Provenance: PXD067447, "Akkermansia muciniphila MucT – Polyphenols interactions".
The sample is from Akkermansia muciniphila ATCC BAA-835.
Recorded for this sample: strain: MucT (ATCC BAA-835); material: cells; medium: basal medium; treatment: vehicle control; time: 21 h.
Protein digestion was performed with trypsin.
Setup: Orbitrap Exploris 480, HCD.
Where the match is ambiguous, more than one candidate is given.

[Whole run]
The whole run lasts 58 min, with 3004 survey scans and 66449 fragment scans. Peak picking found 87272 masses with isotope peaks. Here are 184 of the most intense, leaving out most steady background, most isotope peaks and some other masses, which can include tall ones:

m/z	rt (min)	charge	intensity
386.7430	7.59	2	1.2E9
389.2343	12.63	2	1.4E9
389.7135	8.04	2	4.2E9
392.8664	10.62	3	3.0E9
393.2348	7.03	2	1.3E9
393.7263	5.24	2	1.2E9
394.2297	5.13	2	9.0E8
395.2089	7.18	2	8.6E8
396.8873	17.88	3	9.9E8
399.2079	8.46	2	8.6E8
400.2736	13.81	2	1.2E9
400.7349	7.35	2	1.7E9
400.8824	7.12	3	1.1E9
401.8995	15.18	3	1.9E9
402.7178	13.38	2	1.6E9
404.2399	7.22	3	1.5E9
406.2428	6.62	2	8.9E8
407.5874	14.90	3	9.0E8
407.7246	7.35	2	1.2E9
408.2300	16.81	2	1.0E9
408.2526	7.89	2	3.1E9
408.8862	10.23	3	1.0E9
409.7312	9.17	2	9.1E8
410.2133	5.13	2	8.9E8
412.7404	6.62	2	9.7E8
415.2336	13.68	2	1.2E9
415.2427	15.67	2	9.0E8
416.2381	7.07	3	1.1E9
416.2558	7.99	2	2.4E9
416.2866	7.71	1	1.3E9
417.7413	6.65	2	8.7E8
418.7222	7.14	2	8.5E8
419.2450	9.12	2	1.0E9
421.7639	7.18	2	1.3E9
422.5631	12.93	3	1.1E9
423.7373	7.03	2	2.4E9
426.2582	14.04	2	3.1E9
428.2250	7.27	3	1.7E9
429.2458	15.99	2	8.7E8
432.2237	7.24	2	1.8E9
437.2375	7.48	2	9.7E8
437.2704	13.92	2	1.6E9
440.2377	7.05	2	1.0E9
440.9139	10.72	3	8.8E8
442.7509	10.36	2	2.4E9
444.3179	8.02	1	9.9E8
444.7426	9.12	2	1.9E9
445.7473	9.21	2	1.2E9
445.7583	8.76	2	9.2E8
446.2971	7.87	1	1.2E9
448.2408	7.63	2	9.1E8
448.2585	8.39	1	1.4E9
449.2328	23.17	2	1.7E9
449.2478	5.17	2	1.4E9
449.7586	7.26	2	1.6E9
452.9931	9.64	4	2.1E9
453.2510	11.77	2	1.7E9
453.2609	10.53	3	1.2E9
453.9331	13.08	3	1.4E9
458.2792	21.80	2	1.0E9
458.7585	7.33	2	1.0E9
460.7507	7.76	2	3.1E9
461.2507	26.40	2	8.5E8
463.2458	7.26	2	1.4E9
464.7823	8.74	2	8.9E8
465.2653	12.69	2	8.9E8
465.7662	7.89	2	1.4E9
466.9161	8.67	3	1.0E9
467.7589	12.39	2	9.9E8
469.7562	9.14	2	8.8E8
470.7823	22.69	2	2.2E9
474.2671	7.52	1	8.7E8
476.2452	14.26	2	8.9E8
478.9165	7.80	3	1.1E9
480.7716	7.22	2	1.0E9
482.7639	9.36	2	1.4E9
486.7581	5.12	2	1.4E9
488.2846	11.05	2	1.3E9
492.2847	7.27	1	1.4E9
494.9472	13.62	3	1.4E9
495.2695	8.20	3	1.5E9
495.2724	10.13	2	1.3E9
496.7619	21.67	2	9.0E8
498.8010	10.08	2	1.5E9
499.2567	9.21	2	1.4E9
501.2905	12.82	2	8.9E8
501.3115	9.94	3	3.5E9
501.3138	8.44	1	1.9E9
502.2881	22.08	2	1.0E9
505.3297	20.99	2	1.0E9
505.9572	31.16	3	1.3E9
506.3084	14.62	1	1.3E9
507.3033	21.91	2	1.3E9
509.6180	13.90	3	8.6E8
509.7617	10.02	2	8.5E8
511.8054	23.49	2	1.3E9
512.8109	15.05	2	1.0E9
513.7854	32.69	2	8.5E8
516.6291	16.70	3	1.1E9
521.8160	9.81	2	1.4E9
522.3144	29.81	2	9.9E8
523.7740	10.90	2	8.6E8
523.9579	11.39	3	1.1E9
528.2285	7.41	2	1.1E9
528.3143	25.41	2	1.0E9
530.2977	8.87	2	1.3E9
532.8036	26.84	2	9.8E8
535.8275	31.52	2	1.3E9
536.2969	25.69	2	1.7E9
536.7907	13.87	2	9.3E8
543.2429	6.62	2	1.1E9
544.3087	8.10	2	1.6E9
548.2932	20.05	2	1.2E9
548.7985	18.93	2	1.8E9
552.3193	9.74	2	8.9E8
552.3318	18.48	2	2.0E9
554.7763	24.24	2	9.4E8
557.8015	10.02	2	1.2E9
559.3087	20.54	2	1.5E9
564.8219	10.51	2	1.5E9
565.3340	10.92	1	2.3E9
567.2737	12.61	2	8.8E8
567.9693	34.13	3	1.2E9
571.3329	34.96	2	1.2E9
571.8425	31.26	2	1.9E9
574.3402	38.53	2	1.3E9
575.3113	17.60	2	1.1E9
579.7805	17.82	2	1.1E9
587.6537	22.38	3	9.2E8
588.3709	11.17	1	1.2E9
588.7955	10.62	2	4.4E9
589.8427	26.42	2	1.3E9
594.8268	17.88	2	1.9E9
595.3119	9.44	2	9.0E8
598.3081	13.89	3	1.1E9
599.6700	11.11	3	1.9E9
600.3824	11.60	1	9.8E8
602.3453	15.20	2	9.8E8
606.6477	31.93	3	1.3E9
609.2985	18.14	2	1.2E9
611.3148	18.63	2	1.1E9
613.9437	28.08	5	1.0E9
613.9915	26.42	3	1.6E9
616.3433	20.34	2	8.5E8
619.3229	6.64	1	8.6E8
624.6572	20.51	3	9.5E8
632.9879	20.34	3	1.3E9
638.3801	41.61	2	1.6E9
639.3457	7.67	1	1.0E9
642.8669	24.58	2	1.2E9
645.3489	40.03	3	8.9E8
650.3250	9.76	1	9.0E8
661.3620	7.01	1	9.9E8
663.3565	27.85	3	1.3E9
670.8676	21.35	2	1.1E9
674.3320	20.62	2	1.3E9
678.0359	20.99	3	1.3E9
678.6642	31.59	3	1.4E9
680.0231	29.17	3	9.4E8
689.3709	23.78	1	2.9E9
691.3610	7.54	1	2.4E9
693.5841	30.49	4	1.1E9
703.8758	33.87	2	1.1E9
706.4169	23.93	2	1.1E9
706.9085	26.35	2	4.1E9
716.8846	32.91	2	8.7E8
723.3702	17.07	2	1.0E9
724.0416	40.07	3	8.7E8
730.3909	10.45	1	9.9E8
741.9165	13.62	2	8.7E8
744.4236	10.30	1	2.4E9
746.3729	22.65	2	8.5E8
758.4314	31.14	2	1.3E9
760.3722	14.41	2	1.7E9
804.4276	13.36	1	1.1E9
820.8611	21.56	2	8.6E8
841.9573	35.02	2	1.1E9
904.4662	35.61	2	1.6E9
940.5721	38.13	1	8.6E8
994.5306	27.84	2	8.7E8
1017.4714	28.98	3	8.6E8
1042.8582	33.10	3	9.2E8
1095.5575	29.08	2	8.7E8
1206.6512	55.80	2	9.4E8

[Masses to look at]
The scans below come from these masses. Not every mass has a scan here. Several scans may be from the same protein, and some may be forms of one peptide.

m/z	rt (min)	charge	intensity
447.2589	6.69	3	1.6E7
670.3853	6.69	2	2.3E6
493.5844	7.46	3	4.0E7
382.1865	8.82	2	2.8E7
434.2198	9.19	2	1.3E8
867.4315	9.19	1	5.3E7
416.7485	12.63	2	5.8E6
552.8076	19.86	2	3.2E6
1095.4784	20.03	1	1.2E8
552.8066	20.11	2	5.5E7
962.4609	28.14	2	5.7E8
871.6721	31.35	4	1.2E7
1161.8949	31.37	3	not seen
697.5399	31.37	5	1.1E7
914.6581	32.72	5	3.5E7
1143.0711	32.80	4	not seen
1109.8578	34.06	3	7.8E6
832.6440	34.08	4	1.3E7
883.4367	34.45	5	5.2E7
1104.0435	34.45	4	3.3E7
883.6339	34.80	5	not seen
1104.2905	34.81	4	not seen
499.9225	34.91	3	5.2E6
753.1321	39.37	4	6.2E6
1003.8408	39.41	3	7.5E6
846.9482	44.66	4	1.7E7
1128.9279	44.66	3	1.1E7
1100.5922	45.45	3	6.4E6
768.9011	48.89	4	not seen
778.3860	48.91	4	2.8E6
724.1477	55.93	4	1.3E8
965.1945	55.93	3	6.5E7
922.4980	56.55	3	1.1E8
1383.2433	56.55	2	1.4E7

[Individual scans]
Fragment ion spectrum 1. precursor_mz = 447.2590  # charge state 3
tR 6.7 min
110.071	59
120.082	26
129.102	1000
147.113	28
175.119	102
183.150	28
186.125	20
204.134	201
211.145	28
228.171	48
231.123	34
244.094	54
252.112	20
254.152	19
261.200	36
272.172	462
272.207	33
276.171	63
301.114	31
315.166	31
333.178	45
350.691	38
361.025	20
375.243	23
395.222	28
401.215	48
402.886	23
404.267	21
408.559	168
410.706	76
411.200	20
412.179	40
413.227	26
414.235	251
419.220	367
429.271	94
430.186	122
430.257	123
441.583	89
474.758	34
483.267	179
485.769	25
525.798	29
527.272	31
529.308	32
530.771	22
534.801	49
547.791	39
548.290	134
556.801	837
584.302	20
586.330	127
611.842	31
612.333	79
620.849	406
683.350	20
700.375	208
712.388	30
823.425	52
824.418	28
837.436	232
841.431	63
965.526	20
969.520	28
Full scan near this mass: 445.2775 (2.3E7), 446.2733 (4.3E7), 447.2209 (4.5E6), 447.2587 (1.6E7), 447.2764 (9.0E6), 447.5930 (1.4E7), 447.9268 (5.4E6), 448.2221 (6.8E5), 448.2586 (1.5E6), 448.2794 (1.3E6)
Potential peptides:
#1 VKFKHNGKEPR, confident, 99%
Source protein: DNA-directed RNA polymerase subunit alpha (rpoA, B2UL53)
Peak annotations:
175.119,y1
272.172,y2
401.215,y3
529.308,y4
586.330,y5
700.375,y6
350.691,y6²⁺
837.436,y7
419.220,y7²⁺
965.526,y8
483.267,y8²⁺
556.801,y9²⁺
620.849,y10²⁺
414.235,y10³⁺
228.171,b2
375.243,b3
534.801,b9²⁺
683.350,y6-NH3
410.706,y7-NH3²⁺
474.758,y8-NH3²⁺
547.791,y9-H2O²⁺
548.290,y9-NH3²⁺
611.842,y10-H2O²⁺
612.333,y10-NH3²⁺
211.145,b2-NH3
525.798,b9-H2O²⁺
441.583,parent-NH3³⁺
186.125,int. GK
276.171,int. KF
315.166,int. GKE
404.267,int. KFK
413.227,int. FKH
527.272,int. FKHN
110.071,Imm-H
120.082,Imm-F

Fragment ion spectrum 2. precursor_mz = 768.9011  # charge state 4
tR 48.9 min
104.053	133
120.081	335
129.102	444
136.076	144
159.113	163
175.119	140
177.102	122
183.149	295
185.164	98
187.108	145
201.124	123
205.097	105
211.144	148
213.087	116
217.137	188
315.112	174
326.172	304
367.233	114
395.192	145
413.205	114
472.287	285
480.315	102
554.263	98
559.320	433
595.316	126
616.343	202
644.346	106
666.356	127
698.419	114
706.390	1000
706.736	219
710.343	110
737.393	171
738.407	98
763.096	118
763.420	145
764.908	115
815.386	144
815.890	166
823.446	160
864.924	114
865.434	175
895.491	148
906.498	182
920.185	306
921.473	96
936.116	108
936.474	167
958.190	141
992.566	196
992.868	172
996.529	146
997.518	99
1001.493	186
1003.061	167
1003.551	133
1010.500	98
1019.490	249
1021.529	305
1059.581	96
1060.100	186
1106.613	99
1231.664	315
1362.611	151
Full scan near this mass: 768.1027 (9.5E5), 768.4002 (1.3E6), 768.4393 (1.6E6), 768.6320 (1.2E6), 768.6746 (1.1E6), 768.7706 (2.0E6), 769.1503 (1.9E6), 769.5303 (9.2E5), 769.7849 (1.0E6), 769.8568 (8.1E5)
Potential peptides:
#1 GFATGDENKVPDMPIGVIPIDSIFSPVTR, fairly confident, 90%
Source protein: DNA-directed RNA polymerase subunit alpha (rpoA, B2UL53)
Peak annotations:
175.119,y1
472.287,y4
559.320,y5
706.390,y6
906.498,y8
1021.529,y9
1231.664,y11
616.343,y11²⁺
205.097,b2
1019.490,b10
1362.611,b13
815.386,b16²⁺
864.924,b17²⁺
921.473,b18²⁺
177.102,a2
326.172,int. PID
367.233,int. PIGV
413.205,int. PIDS
554.263,int. PDMPI
104.053,Imm-M
120.081,Imm-F
815.890,b16²⁺+i

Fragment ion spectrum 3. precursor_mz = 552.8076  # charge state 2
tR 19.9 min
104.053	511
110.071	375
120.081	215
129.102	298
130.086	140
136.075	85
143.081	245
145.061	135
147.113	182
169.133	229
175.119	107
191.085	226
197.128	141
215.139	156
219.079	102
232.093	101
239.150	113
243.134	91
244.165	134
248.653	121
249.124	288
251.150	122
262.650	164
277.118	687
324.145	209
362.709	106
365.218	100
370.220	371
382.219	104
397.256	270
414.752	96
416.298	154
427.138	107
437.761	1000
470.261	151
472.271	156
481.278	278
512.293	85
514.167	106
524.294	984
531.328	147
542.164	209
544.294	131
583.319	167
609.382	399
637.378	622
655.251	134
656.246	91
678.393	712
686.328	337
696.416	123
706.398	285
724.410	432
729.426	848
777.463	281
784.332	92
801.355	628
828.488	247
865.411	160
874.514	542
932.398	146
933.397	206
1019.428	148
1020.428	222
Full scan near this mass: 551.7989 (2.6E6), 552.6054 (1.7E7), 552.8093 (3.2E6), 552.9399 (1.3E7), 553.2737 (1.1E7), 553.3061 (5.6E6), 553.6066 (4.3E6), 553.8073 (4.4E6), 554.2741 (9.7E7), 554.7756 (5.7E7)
Potential peptides:
#1 FEVPSRLEK, fairly confident, 90%
Source protein: DNA-directed RNA polymerase subunit alpha (rpoA, B2UL53)
Peak annotations:
147.113,y1
729.426,y6
365.218,y6²⁺
828.488,y7
414.752,y7²⁺
277.118,b2
129.102,y1-H2O
130.086,y1-NH3
470.261,y8-H2O²⁺
249.124,a2
544.294,parent-NH3²⁺
120.081,Imm-F
Looks chimeric with: VRNPGLSMDCADHLK (3+, m/z 552.61): b3 370.220, y3 397.256, b5 524.294, y5 583.319, b6 637.378, y6 686.328, b7 724.410, y7 801.355, y8 932.398, y9 1019.428

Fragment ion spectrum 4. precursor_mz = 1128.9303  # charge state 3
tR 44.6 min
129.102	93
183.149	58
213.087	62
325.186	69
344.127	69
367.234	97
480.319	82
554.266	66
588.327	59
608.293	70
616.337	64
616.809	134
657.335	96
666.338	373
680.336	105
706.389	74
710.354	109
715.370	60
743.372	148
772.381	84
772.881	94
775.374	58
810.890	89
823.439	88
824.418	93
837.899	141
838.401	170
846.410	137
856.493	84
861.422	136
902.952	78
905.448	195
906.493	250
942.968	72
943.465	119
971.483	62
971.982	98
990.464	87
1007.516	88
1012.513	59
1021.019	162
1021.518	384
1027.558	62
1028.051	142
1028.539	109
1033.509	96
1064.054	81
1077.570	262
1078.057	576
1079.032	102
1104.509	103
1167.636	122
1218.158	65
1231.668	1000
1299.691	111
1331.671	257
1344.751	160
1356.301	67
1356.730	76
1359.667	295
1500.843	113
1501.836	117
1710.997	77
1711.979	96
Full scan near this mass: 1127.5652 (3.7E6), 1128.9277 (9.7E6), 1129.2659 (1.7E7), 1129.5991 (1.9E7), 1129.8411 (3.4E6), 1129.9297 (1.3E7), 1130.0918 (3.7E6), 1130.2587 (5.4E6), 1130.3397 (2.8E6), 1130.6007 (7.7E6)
Relative to scan 2, this peptide measures about 312.19 Da heavier. Recurring here: that scan's y6, y11 and y11²⁺. Moved by the same mass, divided by the ion's charge: that scan's b10 to 1331.671 (b13 here), b16²⁺ to 971.483 (b19²⁺ here), b17²⁺ to 1021.019 (b20²⁺ here).
Potential peptides:
#1 VGRGFATGDENKVPDMPIGVIPIDSIFSPVTR, fairly confident, 90%
Source protein: DNA-directed RNA polymerase subunit alpha (rpoA, B2UL53)
Peak annotations:
706.389,y6
1231.668,y11
616.337,y11²⁺
1344.751,y12
1500.843,y14
1710.997,y16
1027.558,y19²⁺
588.327,b6
861.422,b9
990.464,b10
1104.509,b11
616.809,b12²⁺
1331.671,b13
666.338,b13²⁺
772.381,b15²⁺
837.899,b16²⁺
942.968,b18²⁺
971.483,b19²⁺
1021.019,b20²⁺
608.293,b12-NH3²⁺
657.335,b13-H2O²⁺
129.102,a2
213.087,int. PD
344.127,int. PDM
367.234,int. PIGV
480.319,int. PIGVI
554.266,int. PDMPI
772.881,b15²⁺+i
838.401,b16²⁺+i
943.465,b18²⁺+i
971.982,b19²⁺+i
1021.518,b20²⁺+i
1501.836,y14+i

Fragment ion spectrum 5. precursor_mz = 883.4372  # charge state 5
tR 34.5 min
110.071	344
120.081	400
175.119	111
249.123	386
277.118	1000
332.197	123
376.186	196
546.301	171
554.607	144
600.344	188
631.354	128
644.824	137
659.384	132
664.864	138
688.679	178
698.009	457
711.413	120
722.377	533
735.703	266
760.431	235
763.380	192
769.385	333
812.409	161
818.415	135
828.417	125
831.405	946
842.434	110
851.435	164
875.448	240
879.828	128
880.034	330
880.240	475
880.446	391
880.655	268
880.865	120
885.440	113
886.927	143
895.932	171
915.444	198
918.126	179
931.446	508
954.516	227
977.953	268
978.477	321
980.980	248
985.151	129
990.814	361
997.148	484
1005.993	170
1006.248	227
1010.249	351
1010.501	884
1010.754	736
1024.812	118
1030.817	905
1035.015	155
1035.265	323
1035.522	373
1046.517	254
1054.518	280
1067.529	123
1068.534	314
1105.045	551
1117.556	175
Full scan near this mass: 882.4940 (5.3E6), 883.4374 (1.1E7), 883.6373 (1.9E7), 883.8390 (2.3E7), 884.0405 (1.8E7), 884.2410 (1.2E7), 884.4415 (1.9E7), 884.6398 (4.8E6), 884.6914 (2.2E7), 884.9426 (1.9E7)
Potential peptides:
#1 FEVPSRLEKIEDPNDANHLTFVAEPFENGYGHTLGNSLR, confident, 99%
Source protein: DNA-directed RNA polymerase subunit alpha (rpoA, B2UL53)
Peak annotations:
175.119,y1
546.301,y5
659.384,y6
760.431,y7
954.516,y9
644.824,y12²⁺
831.405,y15²⁺
554.607,y15³⁺
895.932,y16²⁺
931.446,y17²⁺
980.980,y18²⁺
1054.518,y19²⁺
1105.045,y20²⁺
990.814,y27³⁺
277.118,b2
376.186,b3
600.344,b10²⁺
664.864,b11²⁺
722.377,b12²⁺
885.440,b15²⁺
1046.517,b18²⁺
698.009,b18³⁺
735.703,b19³⁺
769.385,b20³⁺
818.415,b21³⁺
851.435,b22³⁺
918.126,b24³⁺
886.927,y16-H2O²⁺
249.123,a2
879.828,parent-H2O⁵⁺
880.034,parent-NH3⁵⁺
711.413,int. PSRLEK
110.071,Imm-H
120.081,Imm-F
880.240,parent-NH3⁵⁺+i
880.446,parent-NH3⁵⁺+2i

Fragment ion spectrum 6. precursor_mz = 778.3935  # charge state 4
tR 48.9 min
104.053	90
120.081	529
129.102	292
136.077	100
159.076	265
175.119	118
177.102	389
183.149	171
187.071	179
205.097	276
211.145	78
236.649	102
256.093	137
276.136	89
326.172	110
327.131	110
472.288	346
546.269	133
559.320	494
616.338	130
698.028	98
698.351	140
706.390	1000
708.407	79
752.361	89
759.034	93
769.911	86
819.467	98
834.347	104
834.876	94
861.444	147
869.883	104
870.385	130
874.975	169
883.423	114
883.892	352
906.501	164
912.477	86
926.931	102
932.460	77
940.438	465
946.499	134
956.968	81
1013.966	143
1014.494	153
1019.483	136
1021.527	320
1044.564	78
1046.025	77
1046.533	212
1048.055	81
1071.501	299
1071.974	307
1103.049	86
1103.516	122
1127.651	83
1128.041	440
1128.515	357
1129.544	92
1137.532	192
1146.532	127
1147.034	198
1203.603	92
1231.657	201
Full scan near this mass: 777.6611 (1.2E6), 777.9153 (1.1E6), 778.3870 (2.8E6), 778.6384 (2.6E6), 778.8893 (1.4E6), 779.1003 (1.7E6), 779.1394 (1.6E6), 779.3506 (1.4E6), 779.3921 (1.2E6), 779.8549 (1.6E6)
Potential peptides:
#1 GFATGDENKVPDM[Oxidation]PIGVIPIDSIFSPVTR + a sodium ion in place of a proton (+21.982 Da) (site open), tentative, 40%
Source protein: DNA-directed RNA polymerase subunit alpha (rpoA, B2UL53), if the peptide is right
Peak annotations:
175.119,y1
472.288,y4
236.649,y4²⁺
559.320,y5
706.390,y6
819.467,y7
906.501,y8
1021.527,y9
1231.657,y11
616.338,y11²⁺
1046.533,y19²⁺
205.097,b2
276.136,b3
1019.483,b10
883.892,b17²⁺
940.438,b18²⁺
1103.049,b21²⁺
1146.532,b22²⁺
1137.532,b22-H2O²⁺
177.102,a2
159.076,int. TG
183.149,int. PI-CO
211.145,int. PI
326.172,int. PID
104.053,Imm-M
120.081,Imm-F
1147.034,b22²⁺+i

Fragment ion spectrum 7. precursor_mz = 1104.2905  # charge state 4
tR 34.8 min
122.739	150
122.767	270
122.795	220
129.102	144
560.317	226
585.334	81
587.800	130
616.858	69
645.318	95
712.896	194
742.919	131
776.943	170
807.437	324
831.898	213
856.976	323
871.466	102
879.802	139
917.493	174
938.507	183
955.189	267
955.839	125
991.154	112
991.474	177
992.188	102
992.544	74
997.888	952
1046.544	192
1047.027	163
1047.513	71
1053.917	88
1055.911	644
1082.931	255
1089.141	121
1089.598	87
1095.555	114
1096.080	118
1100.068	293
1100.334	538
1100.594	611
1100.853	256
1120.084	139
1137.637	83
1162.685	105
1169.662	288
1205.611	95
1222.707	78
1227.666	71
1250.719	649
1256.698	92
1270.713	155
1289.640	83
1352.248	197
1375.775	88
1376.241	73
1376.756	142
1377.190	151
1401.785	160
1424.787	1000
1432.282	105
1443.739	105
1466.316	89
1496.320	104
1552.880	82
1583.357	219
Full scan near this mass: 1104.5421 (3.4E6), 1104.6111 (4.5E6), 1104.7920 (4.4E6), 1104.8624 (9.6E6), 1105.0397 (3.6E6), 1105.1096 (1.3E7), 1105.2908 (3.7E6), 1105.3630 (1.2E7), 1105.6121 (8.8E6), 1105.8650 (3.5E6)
Potential peptides:
#1 FEVPSRLEKIEDPNDANHLTFVAEPFEN[Deamidated]GYGHTLGNSLR, doubtful, 30%
Source protein: DNA-directed RNA polymerase subunit alpha (rpoA, B2UL53), if the peptide is right
Peak annotations:
587.800,y11²⁺
1289.640,y12
645.318,y12²⁺
831.898,y15²⁺
991.154,y27³⁺
1443.739,b12

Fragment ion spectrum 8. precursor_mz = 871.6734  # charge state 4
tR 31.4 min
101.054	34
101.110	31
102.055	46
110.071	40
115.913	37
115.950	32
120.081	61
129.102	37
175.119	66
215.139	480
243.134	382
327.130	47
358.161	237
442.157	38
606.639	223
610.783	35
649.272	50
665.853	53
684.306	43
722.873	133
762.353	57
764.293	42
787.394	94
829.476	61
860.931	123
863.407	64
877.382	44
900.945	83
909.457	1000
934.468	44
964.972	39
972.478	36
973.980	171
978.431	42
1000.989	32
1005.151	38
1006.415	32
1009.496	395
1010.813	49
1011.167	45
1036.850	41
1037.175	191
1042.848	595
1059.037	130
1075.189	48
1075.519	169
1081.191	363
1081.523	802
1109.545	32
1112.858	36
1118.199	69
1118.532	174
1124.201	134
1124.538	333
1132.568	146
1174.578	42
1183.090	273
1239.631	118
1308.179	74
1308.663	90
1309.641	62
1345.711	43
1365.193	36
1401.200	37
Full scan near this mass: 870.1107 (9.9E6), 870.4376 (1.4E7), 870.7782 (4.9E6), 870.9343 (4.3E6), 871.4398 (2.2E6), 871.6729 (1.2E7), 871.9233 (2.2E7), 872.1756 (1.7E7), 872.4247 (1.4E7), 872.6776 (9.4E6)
Potential peptides:
#1 IEDPNDANHLTFVAEPFENGYGHTLGNSLRR, confident, 99%
Source protein: DNA-directed RNA polymerase subunit alpha (rpoA, B2UL53)
Peak annotations:
175.119,y1
665.853,y12²⁺
722.873,y13²⁺
787.394,y14²⁺
860.931,y15²⁺
909.457,y16²⁺
606.639,y16³⁺
973.980,y17²⁺
1009.496,y18²⁺
1059.037,y19²⁺
1132.568,y20²⁺
1183.090,y21²⁺
1239.631,y22²⁺
1308.179,y23²⁺
1365.193,y24²⁺
972.478,y26³⁺
1042.848,y28³⁺
1081.191,y29³⁺
1124.201,y30³⁺
243.134,b2
358.161,b3
1006.415,b9
610.783,b11²⁺
684.306,b12²⁺
900.945,y16-NH3²⁺
964.972,y17-H2O²⁺
1000.989,y18-NH3²⁺
1174.578,y21-NH3²⁺
215.139,a2
978.431,a9
327.130,int. DPN
442.157,int. DPND
649.272,int. PNDANH
102.055,Imm-E
110.071,Imm-H
120.081,Imm-F
1081.523,y29³⁺+i
1124.538,y30³⁺+i

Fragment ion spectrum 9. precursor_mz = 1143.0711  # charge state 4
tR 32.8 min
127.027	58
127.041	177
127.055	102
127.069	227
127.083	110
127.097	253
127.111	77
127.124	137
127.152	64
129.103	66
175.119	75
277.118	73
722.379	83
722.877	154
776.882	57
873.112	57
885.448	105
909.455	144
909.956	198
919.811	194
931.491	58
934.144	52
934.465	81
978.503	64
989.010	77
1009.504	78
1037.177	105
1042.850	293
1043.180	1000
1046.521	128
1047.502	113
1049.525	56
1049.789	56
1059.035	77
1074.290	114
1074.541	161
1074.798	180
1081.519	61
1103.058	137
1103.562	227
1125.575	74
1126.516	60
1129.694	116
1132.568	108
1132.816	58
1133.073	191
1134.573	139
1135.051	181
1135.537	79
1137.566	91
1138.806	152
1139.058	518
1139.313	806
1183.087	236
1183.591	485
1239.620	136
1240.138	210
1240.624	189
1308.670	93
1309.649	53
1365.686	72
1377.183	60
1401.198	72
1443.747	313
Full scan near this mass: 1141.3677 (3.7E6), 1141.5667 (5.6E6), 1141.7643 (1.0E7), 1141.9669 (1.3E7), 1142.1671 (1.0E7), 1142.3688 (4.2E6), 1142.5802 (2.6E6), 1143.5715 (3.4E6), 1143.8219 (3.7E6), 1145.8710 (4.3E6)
Relative to scan 5, the neutral mass is about 156.11 Da heavier. Recurring here: scan 5's b2, b12²⁺, b15²⁺, b18²⁺ and y1. Shifted by that mass, divided by the ion's charge: that scan's y12²⁺ to 722.877 (y13²⁺ here), y15²⁺ to 909.455 (y16²⁺ here), y17²⁺ to 1009.504 (y18²⁺ here), y18²⁺ to 1059.035 (y19²⁺ here), y19²⁺ to 1132.568 (y20²⁺ here).
Potential peptides:
#1 FEVPSRLEKIEDPNDANHLTFVAEPFENGYGHTLGNSLRR, fairly confident, 90%
Source protein: DNA-directed RNA polymerase subunit alpha (rpoA, B2UL53)
Peak annotations:
175.119,y1
722.877,y13²⁺
909.455,y16²⁺
1009.504,y18²⁺
1059.035,y19²⁺
1132.568,y20²⁺
1183.087,y21²⁺
1239.620,y22²⁺
934.144,y25³⁺
1042.850,y28³⁺
277.118,b2
1443.747,b12
722.379,b12²⁺
885.448,b15²⁺
1046.521,b18²⁺
1103.058,b19²⁺
1138.806,parent-NH3⁴⁺
909.956,y16²⁺+i
1043.180,y28³⁺+i
1103.562,b19²⁺+i
1133.073,y20²⁺+i
1139.058,parent-NH3⁴⁺+i
1139.313,parent-NH3⁴⁺+2i
1183.591,y21²⁺+i

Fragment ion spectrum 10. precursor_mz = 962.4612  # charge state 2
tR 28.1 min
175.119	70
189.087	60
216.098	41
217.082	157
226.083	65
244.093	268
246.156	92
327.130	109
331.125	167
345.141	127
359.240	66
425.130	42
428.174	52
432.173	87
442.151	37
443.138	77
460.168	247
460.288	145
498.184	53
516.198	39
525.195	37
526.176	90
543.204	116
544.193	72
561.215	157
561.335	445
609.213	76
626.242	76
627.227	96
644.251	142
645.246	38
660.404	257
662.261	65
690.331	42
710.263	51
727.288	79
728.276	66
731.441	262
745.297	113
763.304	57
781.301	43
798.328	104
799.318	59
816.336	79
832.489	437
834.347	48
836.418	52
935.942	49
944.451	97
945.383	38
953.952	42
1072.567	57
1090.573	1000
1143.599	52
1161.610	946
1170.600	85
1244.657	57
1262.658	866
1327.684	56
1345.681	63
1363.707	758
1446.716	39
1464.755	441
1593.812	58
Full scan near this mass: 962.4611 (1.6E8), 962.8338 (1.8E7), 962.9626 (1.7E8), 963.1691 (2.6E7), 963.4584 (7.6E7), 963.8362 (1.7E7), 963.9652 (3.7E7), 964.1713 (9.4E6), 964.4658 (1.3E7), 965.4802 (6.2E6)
Potential peptides:
#1 SENETTTAEETAVTTLAR, confident, 99%
Source protein: DNA-directed RNA polymerase subunit alpha (rpoA, B2UL53)
Peak annotations:
175.119,y1
246.156,y2
359.240,y3
460.288,y4
561.335,y5
660.404,y6
731.441,y7
832.489,y8
1090.573,y10
1161.610,y11
1262.658,y12
1363.707,y13
1464.755,y14
217.082,b2
331.125,b3
460.168,b4
561.215,b5
662.261,b6
763.304,b7
834.347,b8
1072.567,y10-H2O
1143.599,y11-H2O
1244.657,y12-H2O
443.138,b4-NH3
543.204,b5-H2O
544.193,b5-NH3
644.251,b6-H2O
745.297,b7-H2O
816.336,b8-H2O
945.383,b9-H2O
189.087,a2
432.173,a4
953.952,parent-NH3²⁺
216.098,int. EN-CO
226.083,int. EN-H2O
244.093,int. EN
327.130,int. NET-H2O
345.141,int. NET

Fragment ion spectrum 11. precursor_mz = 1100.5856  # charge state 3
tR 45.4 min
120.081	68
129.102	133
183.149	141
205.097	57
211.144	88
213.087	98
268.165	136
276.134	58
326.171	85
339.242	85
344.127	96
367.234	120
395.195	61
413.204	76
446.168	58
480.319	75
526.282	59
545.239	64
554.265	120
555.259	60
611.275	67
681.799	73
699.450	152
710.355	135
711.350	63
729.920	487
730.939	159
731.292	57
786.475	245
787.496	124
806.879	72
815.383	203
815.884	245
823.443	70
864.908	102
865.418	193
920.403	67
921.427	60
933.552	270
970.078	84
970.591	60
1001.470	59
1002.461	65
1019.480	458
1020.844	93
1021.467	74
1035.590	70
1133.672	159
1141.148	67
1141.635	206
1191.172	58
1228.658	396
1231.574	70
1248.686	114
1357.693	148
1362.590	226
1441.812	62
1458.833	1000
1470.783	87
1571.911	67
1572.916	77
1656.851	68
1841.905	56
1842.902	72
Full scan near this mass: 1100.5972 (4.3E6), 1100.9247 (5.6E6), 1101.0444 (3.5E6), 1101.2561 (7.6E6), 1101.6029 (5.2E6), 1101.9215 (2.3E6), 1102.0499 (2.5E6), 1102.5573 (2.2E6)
Relative to scan 2, this peptide measures about 227.16 Da heavier. Shared peaks include that scan's b2, b10, b13, b16²⁺ and b17²⁺. Moved by the same mass: scan 2's y4 to 699.450 (y6 here), y5 to 786.475 (y7 here), y6 to 933.552 (y8 here), y8 to 1133.672 (y10 here), y9 to 1248.686 (y11 here).
Potential peptides:
#1 GFATGDENKVPDMPIGVIPIDSIFSPVTRVK, fairly confident, 90%
Source protein: DNA-directed RNA polymerase subunit alpha (rpoA, B2UL53)
Peak annotations:
699.450,y6
786.475,y7
933.552,y8
1133.672,y10
1248.686,y11
1458.833,y13
729.920,y13²⁺
1571.911,y14
1141.148,y21²⁺
205.097,b2
276.134,b3
920.403,b9
1019.480,b10
1231.574,b12
1362.590,b13
681.799,b13²⁺
815.383,b16²⁺
864.908,b17²⁺
1841.905,b18
129.102,y1-H2O
1441.812,y13-NH3
1001.470,b10-H2O
1002.461,b10-NH3
806.879,b16-NH3²⁺
183.149,int. PI-CO
211.144,int. PI
213.087,int. PD
268.165,int. PIG
326.171,int. PID
344.127,int. PDM
367.234,int. PIGV
413.204,int. PIDS
480.319,int. PIGVI
526.282,int. PIDSI
554.265,int. PDMPI
120.081,Imm-F
815.884,b16²⁺+i
1572.916,y14+i
1842.902,b18+i

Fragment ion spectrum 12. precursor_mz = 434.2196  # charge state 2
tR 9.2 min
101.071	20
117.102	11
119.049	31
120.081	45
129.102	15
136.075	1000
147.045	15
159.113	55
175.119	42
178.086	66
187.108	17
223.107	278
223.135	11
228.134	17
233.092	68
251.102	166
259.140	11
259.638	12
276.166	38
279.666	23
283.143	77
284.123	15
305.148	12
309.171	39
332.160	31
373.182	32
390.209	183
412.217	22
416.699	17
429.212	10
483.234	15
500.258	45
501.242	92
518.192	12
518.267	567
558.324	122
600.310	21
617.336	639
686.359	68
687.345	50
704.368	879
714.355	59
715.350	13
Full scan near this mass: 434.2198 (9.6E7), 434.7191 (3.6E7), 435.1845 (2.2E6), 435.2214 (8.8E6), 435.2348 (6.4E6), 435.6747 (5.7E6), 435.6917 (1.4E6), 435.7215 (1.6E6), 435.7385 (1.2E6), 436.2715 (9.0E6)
Potential peptides:
#1 YSVQNTR, confident, 99%
Source protein: DNA-directed RNA polymerase subunit alpha (rpoA, B2UL53)
Peak annotations:
175.119,y1
276.166,y2
390.209,y3
518.267,y4
259.638,y4²⁺
617.336,y5
309.171,y5²⁺
704.368,y6
251.102,b2
259.140,y2-NH3
373.182,y3-NH3
500.258,y4-H2O
501.242,y4-NH3
600.310,y5-NH3
686.359,y6-H2O
687.345,y6-NH3
233.092,b2-H2O
332.160,b3-H2O
223.107,a2
159.113,int. SV-CO
187.108,int. SV
228.134,int. VQ
429.212,int. SVQN
101.071,Imm-Q
136.075,Imm-Y

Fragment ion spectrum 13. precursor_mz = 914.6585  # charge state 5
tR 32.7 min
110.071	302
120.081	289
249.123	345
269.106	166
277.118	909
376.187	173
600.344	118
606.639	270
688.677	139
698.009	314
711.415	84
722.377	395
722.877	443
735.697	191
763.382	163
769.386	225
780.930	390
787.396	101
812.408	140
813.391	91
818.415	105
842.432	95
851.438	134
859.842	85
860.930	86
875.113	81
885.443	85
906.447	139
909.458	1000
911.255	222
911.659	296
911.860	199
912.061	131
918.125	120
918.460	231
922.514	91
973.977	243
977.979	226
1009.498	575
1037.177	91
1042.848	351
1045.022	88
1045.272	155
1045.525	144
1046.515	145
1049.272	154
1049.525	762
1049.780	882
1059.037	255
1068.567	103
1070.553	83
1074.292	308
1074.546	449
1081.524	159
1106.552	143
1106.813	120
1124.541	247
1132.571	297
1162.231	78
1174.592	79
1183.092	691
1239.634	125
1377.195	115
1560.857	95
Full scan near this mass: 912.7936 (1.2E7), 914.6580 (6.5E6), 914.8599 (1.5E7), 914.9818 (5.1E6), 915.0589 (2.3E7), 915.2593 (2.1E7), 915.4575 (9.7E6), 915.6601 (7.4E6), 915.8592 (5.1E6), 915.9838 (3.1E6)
The same neutral mass as scan 9, in a different charge state and at about the same time. The peaks in common include scan 9's y13²⁺, y16²⁺, y18²⁺, y19²⁺, y20²⁺, y21²⁺, y22²⁺ and y28³⁺.
Potential peptides:
#1 FEVPSRLEKIEDPNDANHLTFVAEPFENGYGHTLGNSLRR, fairly confident, 90%
Source protein: DNA-directed RNA polymerase subunit alpha (rpoA, B2UL53)
Peak annotations:
722.877,y13²⁺
787.396,y14²⁺
860.930,y15²⁺
909.458,y16²⁺
606.639,y16³⁺
973.977,y17²⁺
1009.498,y18²⁺
1059.037,y19²⁺
1132.571,y20²⁺
1183.092,y21²⁺
1239.634,y22²⁺
1042.848,y28³⁺
277.118,b2
376.187,b3
600.344,b10²⁺
722.377,b12²⁺
885.443,b15²⁺
977.979,b17²⁺
1046.515,b18²⁺
698.009,b18³⁺
735.697,b19³⁺
769.386,b20³⁺
818.415,b21³⁺
851.438,b22³⁺
875.113,b23³⁺
918.125,b24³⁺
249.123,a2
911.255,parent-NH3⁵⁺
711.415,int. PSRLEK
110.071,Imm-H
120.081,Imm-F
918.460,b24³⁺+i

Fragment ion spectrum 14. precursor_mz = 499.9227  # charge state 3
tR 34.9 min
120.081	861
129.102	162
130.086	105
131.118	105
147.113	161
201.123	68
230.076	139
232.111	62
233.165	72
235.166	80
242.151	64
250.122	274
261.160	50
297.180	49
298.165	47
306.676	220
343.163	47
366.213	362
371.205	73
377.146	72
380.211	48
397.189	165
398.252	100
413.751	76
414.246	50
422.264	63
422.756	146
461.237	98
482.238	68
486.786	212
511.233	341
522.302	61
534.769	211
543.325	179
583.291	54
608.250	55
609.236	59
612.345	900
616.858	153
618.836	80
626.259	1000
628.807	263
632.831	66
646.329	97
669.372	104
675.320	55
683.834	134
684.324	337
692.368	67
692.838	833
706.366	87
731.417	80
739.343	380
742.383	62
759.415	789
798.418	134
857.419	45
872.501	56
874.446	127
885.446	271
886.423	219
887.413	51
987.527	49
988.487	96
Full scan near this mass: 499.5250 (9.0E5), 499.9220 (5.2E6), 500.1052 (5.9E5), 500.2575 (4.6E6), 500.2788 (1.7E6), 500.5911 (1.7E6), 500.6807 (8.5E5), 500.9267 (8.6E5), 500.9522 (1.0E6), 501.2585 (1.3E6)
Potential peptides:
#1 LQRVDFLDNFCK, confident, 99%
Source protein: Diadenylate cyclase (dacA, B2UNC7)
Peak annotations:
147.113,y1
250.122,y2
397.189,y3
511.233,y4
626.259,y5
739.343,y6
628.807,y10²⁺
692.838,y11²⁺
242.151,b2
398.252,b3
612.345,b5
306.676,b5²⁺
759.415,b6
380.211,b6²⁺
872.501,b7
987.527,b8
129.102,y1-H2O
130.086,y1-NH3
232.111,y2-H2O
608.250,y5-H2O
609.236,y5-NH3
683.834,y11-H2O²⁺
684.324,y11-NH3²⁺
298.165,b5-NH3²⁺
742.383,b6-NH3
371.205,b6-H2O²⁺
731.417,a6
230.076,int. DN
233.165,int. FL-CO
261.160,int. FL
343.163,int. LDN
377.146,int. DNF
120.081,Imm-F

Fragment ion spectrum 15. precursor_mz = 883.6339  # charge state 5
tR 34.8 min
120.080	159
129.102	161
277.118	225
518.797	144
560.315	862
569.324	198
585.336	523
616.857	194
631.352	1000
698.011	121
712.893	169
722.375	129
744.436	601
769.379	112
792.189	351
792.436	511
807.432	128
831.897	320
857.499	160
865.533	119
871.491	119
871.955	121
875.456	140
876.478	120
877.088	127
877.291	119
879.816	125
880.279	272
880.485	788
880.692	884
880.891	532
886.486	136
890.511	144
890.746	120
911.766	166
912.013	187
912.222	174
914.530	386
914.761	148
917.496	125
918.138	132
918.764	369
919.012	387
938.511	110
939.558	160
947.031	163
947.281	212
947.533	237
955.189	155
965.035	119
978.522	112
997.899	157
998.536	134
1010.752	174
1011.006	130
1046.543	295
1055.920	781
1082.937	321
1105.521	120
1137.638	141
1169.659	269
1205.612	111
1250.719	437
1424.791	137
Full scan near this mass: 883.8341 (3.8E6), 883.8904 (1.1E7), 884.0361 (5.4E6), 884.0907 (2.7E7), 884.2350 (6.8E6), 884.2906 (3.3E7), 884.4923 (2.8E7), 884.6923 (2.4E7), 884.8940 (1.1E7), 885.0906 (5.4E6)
Potential peptides: no confident match

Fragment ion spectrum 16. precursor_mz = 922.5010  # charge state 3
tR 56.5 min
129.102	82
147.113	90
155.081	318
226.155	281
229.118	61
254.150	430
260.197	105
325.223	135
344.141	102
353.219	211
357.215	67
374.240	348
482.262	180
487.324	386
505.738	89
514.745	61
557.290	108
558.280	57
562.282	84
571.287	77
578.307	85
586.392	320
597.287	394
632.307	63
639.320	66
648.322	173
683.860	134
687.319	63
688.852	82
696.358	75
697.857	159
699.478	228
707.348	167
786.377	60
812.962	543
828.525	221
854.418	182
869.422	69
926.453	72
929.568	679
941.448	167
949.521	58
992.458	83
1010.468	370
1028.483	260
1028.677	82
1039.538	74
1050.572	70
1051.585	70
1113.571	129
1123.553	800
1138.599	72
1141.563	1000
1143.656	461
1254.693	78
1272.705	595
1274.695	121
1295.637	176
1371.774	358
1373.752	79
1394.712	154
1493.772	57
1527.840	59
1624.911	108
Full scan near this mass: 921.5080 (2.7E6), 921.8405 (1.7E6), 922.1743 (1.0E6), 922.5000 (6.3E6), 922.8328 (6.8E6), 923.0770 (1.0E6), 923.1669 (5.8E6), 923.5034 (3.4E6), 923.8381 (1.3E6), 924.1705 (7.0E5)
Potential peptides:
#1 IAGAQHEFSSLPGVVEDVTEIVLNLK, confident, 99%
Source protein: DNA-directed RNA polymerase subunit alpha (rpoA, B2UL53)
Peak annotations:
147.113,y1
260.197,y2
374.240,y3
487.324,y4
586.392,y5
699.478,y6
828.525,y7
929.568,y8
1143.656,y10
1272.705,y11
1371.774,y12
1624.911,y15
812.962,y15²⁺
578.307,b6
707.348,b7
854.418,b8
941.448,b9
1028.483,b10
514.745,b10²⁺
1141.563,b11
571.287,b11²⁺
1295.637,b13
648.322,b13²⁺
1394.712,b14
697.857,b14²⁺
1493.772,b15
869.422,b17²⁺
129.102,y1-H2O
357.215,y3-NH3
1254.693,y11-H2O
1010.468,b10-H2O
505.738,b10-H2O²⁺
1123.553,b11-H2O
562.282,b11-H2O²⁺
639.320,b13-H2O²⁺
688.852,b14-H2O²⁺
1113.571,a11
155.081,int. PG
229.118,int. VE
254.150,int. PGV
353.219,int. PGVV
482.262,int. PGVVE
597.287,int. PGVVED

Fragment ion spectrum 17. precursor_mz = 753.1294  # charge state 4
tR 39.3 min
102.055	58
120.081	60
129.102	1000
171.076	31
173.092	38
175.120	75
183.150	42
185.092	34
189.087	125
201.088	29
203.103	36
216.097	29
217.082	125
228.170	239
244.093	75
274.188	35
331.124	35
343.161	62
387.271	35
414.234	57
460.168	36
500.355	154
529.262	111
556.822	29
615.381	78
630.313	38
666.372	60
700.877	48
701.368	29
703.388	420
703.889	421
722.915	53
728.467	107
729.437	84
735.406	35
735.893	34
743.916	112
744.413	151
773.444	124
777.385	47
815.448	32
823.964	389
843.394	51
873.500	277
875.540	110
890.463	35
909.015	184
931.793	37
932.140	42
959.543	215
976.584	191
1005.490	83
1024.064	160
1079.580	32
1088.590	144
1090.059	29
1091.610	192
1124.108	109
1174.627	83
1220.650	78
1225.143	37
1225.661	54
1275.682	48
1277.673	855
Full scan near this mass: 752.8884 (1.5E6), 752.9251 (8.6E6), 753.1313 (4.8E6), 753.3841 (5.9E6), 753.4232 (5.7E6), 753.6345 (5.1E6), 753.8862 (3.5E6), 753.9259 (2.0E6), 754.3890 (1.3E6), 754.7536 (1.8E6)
Compared with scan 10, this peptide measures about 1085.58 Da heavier. Recurring here: scan 10's b2, b3 and b4.
Potential peptides:
#1 SENETTTAEETAVTTLARFEVPSRLEK, confident, 99%
Source protein: DNA-directed RNA polymerase subunit alpha (rpoA, B2UL53)
Peak annotations:
729.437,y6
666.372,y11²⁺
722.915,y12²⁺
773.444,y13²⁺
823.964,y14²⁺
873.500,y15²⁺
909.015,y16²⁺
959.543,y17²⁺
1024.064,y18²⁺
1088.590,y19²⁺
1124.108,y20²⁺
1174.627,y21²⁺
1225.143,y22²⁺
1275.682,y23²⁺
217.082,b2
331.124,b3
460.168,b4
129.102,y1-H2O
815.448,y14-NH3²⁺
1079.580,y19-H2O²⁺
189.087,a2
102.055,Imm-E
120.081,Imm-F
Looks chimeric with: VKGEDTFLDLIVR (2+, m/z 752.93): y1 175.120, b2 228.170, y2 274.188, y3 387.271, b4 414.234, y4 500.355, b5 529.262, y5 615.381, b6 630.313, y6 728.467, y7 875.540, b8 890.463, y8 976.584, b9 1005.490, y9 1091.610, y10 1220.650, y11 1277.673

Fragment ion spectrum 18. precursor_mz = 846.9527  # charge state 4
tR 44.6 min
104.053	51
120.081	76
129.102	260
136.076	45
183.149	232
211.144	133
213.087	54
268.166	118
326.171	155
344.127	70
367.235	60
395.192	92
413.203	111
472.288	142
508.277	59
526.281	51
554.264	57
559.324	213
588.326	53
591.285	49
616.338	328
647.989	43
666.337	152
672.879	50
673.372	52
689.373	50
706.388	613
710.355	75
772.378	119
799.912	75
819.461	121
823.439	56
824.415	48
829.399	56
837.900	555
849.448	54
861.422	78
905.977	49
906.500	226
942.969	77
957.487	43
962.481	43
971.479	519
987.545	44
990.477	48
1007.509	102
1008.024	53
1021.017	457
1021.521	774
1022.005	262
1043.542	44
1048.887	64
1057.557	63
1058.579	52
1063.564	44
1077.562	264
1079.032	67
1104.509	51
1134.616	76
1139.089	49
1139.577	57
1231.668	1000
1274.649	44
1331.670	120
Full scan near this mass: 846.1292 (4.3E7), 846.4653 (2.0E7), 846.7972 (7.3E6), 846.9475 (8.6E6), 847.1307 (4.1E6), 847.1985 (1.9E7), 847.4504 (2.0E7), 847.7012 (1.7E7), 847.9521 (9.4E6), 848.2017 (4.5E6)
Same neutral mass as scan 4, in a different charge state and at about the same time. Recurring here: that scan's b15²⁺, b16²⁺, b18²⁺, b19²⁺, b20²⁺, y6, y11 and y11²⁺.
Potential peptides:
#1 VGRGFATGDENKVPDMPIGVIPIDSIFSPVTR, fairly confident, 90%
Source protein: DNA-directed RNA polymerase subunit alpha (rpoA, B2UL53)
Peak annotations:
472.288,y4
559.324,y5
706.388,y6
906.500,y8
1134.616,y10
1231.668,y11
616.338,y11²⁺
672.879,y12²⁺
588.326,b6
689.373,b7
861.422,b9
1104.509,b11
1331.670,b13
666.337,b13²⁺
772.378,b15²⁺
837.900,b16²⁺
591.285,b17³⁺
942.969,b18²⁺
971.479,b19²⁺
647.989,b19³⁺
1021.017,b20²⁺
1077.562,b21²⁺
962.481,b19-H2O²⁺
1274.649,b25-H2O²⁺
129.102,a2
183.149,int. PI-CO
211.144,int. PI
213.087,int. PD
268.166,int. PIG
326.171,int. PID
344.127,int. PDM
367.235,int. PIGV
413.203,int. PIDS
554.264,int. PDMPI
104.053,Imm-M
120.081,Imm-F
1021.521,b20²⁺+i

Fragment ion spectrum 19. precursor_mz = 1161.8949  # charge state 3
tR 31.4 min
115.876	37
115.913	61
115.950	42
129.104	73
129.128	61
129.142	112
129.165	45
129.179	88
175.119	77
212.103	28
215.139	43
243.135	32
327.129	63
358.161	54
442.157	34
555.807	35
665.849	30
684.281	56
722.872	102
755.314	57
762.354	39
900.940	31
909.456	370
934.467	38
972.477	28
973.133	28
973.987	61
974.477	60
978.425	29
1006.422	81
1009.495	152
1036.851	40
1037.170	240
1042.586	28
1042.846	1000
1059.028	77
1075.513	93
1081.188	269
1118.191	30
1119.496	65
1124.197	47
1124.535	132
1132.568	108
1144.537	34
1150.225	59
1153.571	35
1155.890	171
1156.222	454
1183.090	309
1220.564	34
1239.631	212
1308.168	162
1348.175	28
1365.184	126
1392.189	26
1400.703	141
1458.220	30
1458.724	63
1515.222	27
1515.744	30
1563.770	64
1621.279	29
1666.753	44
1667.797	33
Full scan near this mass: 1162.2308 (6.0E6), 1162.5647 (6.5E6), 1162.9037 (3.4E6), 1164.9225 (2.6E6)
The same neutral mass as scan 8, in a different charge state and at about the same time. Shared peaks include that scan's y20²⁺, y21²⁺, y22²⁺, y23²⁺, y24²⁺, y28³⁺, y29³⁺ and y30³⁺.
Potential peptides:
#1 IEDPNDANHLTFVAEPFENGYGHTLGNSLRR, confident, 99%
Source protein: DNA-directed RNA polymerase subunit alpha (rpoA, B2UL53)
Peak annotations:
175.119,y1
555.807,y10²⁺
665.849,y12²⁺
722.872,y13²⁺
909.456,y16²⁺
973.987,y17²⁺
1009.495,y18²⁺
1059.028,y19²⁺
1132.568,y20²⁺
1183.090,y21²⁺
1239.631,y22²⁺
1308.168,y23²⁺
1365.184,y24²⁺
1400.703,y25²⁺
1458.220,y26²⁺
1515.222,y27²⁺
1563.770,y28²⁺
1042.846,y28³⁺
1621.279,y29²⁺
1081.188,y29³⁺
1124.197,y30³⁺
243.135,b2
358.161,b3
684.281,b6
755.314,b7
1006.422,b9
1119.496,b10
1220.564,b11
1666.753,b15
900.940,y16-NH3²⁺
1392.189,y25-NH3²⁺
215.139,a2
978.425,a9
1155.890,parent-H2O³⁺
1156.222,parent-NH3³⁺
212.103,int. PN
327.129,int. DPN
442.157,int. DPND
1124.535,y30³⁺+i
1458.724,y26²⁺+i

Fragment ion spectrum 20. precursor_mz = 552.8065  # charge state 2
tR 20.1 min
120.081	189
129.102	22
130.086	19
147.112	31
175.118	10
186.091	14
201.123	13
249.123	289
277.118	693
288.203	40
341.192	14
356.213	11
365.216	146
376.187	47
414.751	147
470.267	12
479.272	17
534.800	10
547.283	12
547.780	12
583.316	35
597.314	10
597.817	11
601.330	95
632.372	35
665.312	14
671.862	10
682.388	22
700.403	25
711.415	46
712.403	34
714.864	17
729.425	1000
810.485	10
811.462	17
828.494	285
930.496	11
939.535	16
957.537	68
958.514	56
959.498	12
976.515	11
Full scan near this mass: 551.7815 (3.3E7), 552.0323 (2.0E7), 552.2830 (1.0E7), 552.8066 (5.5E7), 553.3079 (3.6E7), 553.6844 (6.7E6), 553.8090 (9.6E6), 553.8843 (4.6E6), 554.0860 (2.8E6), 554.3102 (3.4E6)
Same precursor as scan 3 and at about the same time. Recurring here: that scan's b2, y1, y6, y6²⁺, y7 and y7²⁺.
Potential peptides:
#1 FEVPSRLEK, confident, 99%
Source protein: DNA-directed RNA polymerase subunit alpha (rpoA, B2UL53)
Peak annotations:
147.112,y1
632.372,y5
729.425,y6
365.216,y6²⁺
828.494,y7
414.751,y7²⁺
957.537,y8
479.272,y8²⁺
277.118,b2
376.187,b3
129.102,y1-H2O
130.086,y1-NH3
711.415,y6-H2O
712.403,y6-NH3
356.213,y6-H2O²⁺
810.485,y7-H2O
470.267,y8-H2O²⁺
249.123,a2
341.192,int. PSR
583.316,int. PSRLE
120.081,Imm-F

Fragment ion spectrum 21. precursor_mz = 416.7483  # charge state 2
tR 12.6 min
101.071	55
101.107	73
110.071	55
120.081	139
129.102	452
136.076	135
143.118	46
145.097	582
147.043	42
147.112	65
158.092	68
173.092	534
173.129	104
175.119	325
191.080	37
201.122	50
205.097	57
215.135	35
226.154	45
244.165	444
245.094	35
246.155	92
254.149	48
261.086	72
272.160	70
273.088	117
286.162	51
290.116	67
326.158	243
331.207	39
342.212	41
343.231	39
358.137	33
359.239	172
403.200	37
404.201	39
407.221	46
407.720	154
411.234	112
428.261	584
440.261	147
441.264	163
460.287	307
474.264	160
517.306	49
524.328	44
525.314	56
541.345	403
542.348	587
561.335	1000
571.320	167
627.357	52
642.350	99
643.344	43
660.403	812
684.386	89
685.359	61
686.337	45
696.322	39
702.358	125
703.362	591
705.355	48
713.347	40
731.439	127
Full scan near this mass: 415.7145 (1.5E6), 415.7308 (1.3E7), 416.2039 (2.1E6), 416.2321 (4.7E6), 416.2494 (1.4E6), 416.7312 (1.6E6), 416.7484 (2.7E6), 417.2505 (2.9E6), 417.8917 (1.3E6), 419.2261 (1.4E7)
Compared with scan 10, this peptide measures about 1091.43 Da lighter. The peaks in common include scan 10's y1, y2, y3, y4, y5, y6 and y7.
Potential peptides:
#1 TAVTTLAR, confident, 99%
Source protein: DNA-directed RNA polymerase subunit alpha (rpoA, B2UL53)
Peak annotations:
175.119,y1
246.155,y2
359.239,y3
460.287,y4
561.335,y5
660.403,y6
731.439,y7
173.092,b2
272.160,b3
158.092,y1-NH3
342.212,y3-NH3
254.149,b3-H2O
145.097,a2
244.165,a3
173.129,int. VT-CO
201.122,int. VT

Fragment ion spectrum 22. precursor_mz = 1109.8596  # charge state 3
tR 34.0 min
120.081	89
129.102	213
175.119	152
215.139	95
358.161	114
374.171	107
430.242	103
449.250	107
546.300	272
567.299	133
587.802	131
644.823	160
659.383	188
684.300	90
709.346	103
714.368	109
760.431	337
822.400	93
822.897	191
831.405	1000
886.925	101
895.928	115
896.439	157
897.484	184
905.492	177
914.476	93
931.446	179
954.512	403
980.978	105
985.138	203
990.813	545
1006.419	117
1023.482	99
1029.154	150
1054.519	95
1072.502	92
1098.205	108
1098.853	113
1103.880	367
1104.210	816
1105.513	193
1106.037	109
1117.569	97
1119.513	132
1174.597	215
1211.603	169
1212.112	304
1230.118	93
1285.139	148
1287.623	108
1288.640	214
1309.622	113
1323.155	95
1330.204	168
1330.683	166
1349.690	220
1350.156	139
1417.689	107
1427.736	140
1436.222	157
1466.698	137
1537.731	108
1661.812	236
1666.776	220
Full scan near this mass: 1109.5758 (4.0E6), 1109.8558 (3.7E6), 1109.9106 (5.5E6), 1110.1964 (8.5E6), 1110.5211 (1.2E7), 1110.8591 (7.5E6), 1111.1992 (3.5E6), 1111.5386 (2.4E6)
Against scan 19, the neutral mass is about 156.11 Da lighter. The peaks in common include that scan's b3, b9, b10, b15 and y1. Shifted by that mass, divided by the ion's charge: scan 19's y12²⁺ to 587.802 (y11²⁺ here), y13²⁺ to 644.823 (y12²⁺ here), y16²⁺ to 831.405 (y15²⁺ here), y17²⁺ to 895.928 (y16²⁺ here), y18²⁺ to 931.446 (y17²⁺ here).
Potential peptides:
#1 IEDPNDANHLTFVAEPFENGYGHTLGNSLR, confident, 99%
Source protein: DNA-directed RNA polymerase subunit alpha (rpoA, B2UL53)
Peak annotations:
175.119,y1
546.300,y5
659.383,y6
760.431,y7
897.484,y8
449.250,y8²⁺
954.512,y9
1117.569,y10
1174.597,y11
587.802,y11²⁺
1288.640,y12
644.823,y12²⁺
1417.689,y13
709.346,y13²⁺
1661.812,y15
831.405,y15²⁺
895.928,y16²⁺
931.446,y17²⁺
980.978,y18²⁺
1054.519,y19²⁺
1230.118,y22²⁺
990.813,y27³⁺
1029.154,y28³⁺
358.161,b3
1006.419,b9
1119.513,b10
1466.698,b13
1537.731,b14
1666.776,b15
822.400,y15-H2O²⁺
822.897,y15-NH3²⁺
886.925,y16-H2O²⁺
215.139,a2
374.171,int. EPF
120.081,Imm-F
Looks chimeric with: ALASMGVKFPEGSFIKYNSGNSTLLFHGTPR (3+, m/z 1109.58): y4 430.242, y5 567.299, y6 714.368, b9 905.492

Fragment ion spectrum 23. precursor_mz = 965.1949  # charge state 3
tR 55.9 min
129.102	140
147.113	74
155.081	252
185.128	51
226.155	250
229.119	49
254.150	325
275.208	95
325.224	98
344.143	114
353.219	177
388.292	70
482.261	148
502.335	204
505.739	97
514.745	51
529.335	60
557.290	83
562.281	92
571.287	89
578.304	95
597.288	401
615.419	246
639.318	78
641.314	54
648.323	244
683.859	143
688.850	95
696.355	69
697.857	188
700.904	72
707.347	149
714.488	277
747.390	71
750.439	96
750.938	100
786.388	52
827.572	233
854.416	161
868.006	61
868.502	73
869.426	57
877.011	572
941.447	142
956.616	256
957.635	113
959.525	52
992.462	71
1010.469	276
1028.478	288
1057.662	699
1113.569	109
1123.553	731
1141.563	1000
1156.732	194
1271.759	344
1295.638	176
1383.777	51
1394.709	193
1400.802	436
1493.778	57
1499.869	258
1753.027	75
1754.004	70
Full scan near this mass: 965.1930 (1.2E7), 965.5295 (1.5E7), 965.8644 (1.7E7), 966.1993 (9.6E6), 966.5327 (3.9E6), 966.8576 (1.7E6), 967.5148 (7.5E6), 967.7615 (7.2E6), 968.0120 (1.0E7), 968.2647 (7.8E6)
Compared with scan 16, this peptide measures about 128.08 Da heavier. Shared peaks include that scan's b11²⁺, b13, b13²⁺, b14, b14²⁺, b15, b17²⁺ and y1. Moved by the same mass: scan 16's y4 to 615.419 (y5 here), y5 to 714.488 (y6 here), y6 to 827.572 (y7 here), y7 to 956.616 (y8 here), y8 to 1057.662 (y9 here).
Potential peptides:
#1 IAGAQHEFSSLPGVVEDVTEIVLNLKK, confident, 99%
Source protein: DNA-directed RNA polymerase subunit alpha (rpoA, B2UL53)
Peak annotations:
147.113,y1
275.208,y2
388.292,y3
502.335,y4
615.419,y5
714.488,y6
827.572,y7
956.616,y8
1057.662,y9
529.335,y9²⁺
1156.732,y10
1271.759,y11
1400.802,y12
700.904,y12²⁺
1499.869,y13
750.439,y13²⁺
877.011,y16²⁺
185.128,b2
578.304,b6
707.347,b7
854.416,b8
941.447,b9
1028.478,b10
514.745,b10²⁺
1141.563,b11
571.287,b11²⁺
1295.638,b13
648.323,b13²⁺
1394.709,b14
697.857,b14²⁺
1493.778,b15
747.390,b15²⁺
869.426,b17²⁺
129.102,y1-H2O
1383.777,y12-NH3
868.006,y16-H2O²⁺
868.502,y16-NH3²⁺
1010.469,b10-H2O
505.739,b10-H2O²⁺
1123.553,b11-H2O
562.281,b11-H2O²⁺
639.318,b13-H2O²⁺
688.850,b14-H2O²⁺
1113.569,a11
959.525,parent-NH3³⁺
155.081,int. PG
229.119,int. VE
254.150,int. PGV
344.143,int. VED
353.219,int. PGVV
482.261,int. PGVVE
597.288,int. PGVVED
750.938,y13²⁺+i

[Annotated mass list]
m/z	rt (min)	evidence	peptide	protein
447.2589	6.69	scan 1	VKFKHNGKEPR	rpoA
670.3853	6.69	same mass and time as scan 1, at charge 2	VKFKHNGKEPR	rpoA
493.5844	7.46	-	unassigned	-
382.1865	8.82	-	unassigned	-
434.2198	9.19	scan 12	YSVQNTR	rpoA
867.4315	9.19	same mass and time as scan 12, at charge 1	YSVQNTR	rpoA
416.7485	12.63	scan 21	TAVTTLAR	rpoA
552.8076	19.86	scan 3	FEVPSRLEK	rpoA
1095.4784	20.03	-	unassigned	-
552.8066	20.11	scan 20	FEVPSRLEK	rpoA
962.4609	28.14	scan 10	SENETTTAEETAVTTLAR	rpoA
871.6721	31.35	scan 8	IEDPNDANHLTFVAEPFENGYGHTLGNSLRR	rpoA
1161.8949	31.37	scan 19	IEDPNDANHLTFVAEPFENGYGHTLGNSLRR	rpoA
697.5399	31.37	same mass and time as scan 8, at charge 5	IEDPNDANHLTFVAEPFENGYGHTLGNSLRR	rpoA
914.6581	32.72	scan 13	FEVPSRLEKIEDPNDANHLTFVAEPFENGYGHTLGNSLRR	rpoA
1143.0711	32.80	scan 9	FEVPSRLEKIEDPNDANHLTFVAEPFENGYGHTLGNSLRR	rpoA
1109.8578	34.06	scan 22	IEDPNDANHLTFVAEPFENGYGHTLGNSLR	rpoA
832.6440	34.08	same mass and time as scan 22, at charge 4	IEDPNDANHLTFVAEPFENGYGHTLGNSLR	rpoA
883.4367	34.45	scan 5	FEVPSRLEKIEDPNDANHLTFVAEPFENGYGHTLGNSLR	rpoA
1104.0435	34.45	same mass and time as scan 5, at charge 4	FEVPSRLEKIEDPNDANHLTFVAEPFENGYGHTLGNSLR	rpoA
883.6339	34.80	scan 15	unassigned	-
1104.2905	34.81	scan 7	FEVPSRLEKIEDPNDANHLTFVAEPFEN[Deamidated]GYGHTLGNSLR (only a guess)	rpoA, if the peptide is right
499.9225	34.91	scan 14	LQRVDFLDNFCK	dacA
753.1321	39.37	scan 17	SENETTTAEETAVTTLARFEVPSRLEK	rpoA
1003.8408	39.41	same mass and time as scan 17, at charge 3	SENETTTAEETAVTTLARFEVPSRLEK	rpoA
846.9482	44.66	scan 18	VGRGFATGDENKVPDMPIGVIPIDSIFSPVTR	rpoA
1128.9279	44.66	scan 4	VGRGFATGDENKVPDMPIGVIPIDSIFSPVTR	rpoA
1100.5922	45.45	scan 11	GFATGDENKVPDMPIGVIPIDSIFSPVTRVK	rpoA
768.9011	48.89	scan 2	GFATGDENKVPDMPIGVIPIDSIFSPVTR	rpoA
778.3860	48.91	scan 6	GFATGDENKVPDM[Oxidation]PIGVIPIDSIFSPVTR + a sodium ion in place of a proton (+21.982 Da) (site open) (only a guess)	rpoA, if the peptide is right
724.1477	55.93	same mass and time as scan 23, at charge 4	IAGAQHEFSSLPGVVEDVTEIVLNLKK	rpoA
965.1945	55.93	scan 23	IAGAQHEFSSLPGVVEDVTEIVLNLKK	rpoA
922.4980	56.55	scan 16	IAGAQHEFSSLPGVVEDVTEIVLNLK	rpoA
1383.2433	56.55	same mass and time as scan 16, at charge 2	IAGAQHEFSSLPGVVEDVTEIVLNLK	rpoA

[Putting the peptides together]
- Scans 1, 2, 3, 4, 5, 8, 9, 10, 11, 12, 13, 16, 17, 18, 19, 20, 21, 22 and 23: 15 peptides of DNA-directed RNA polymerase subunit alpha (rpoA, B2UL53). These scans cover residues 2-59, 75-112 and 161-201 of its 374 residues. Scans 6 and 7 may belong here too.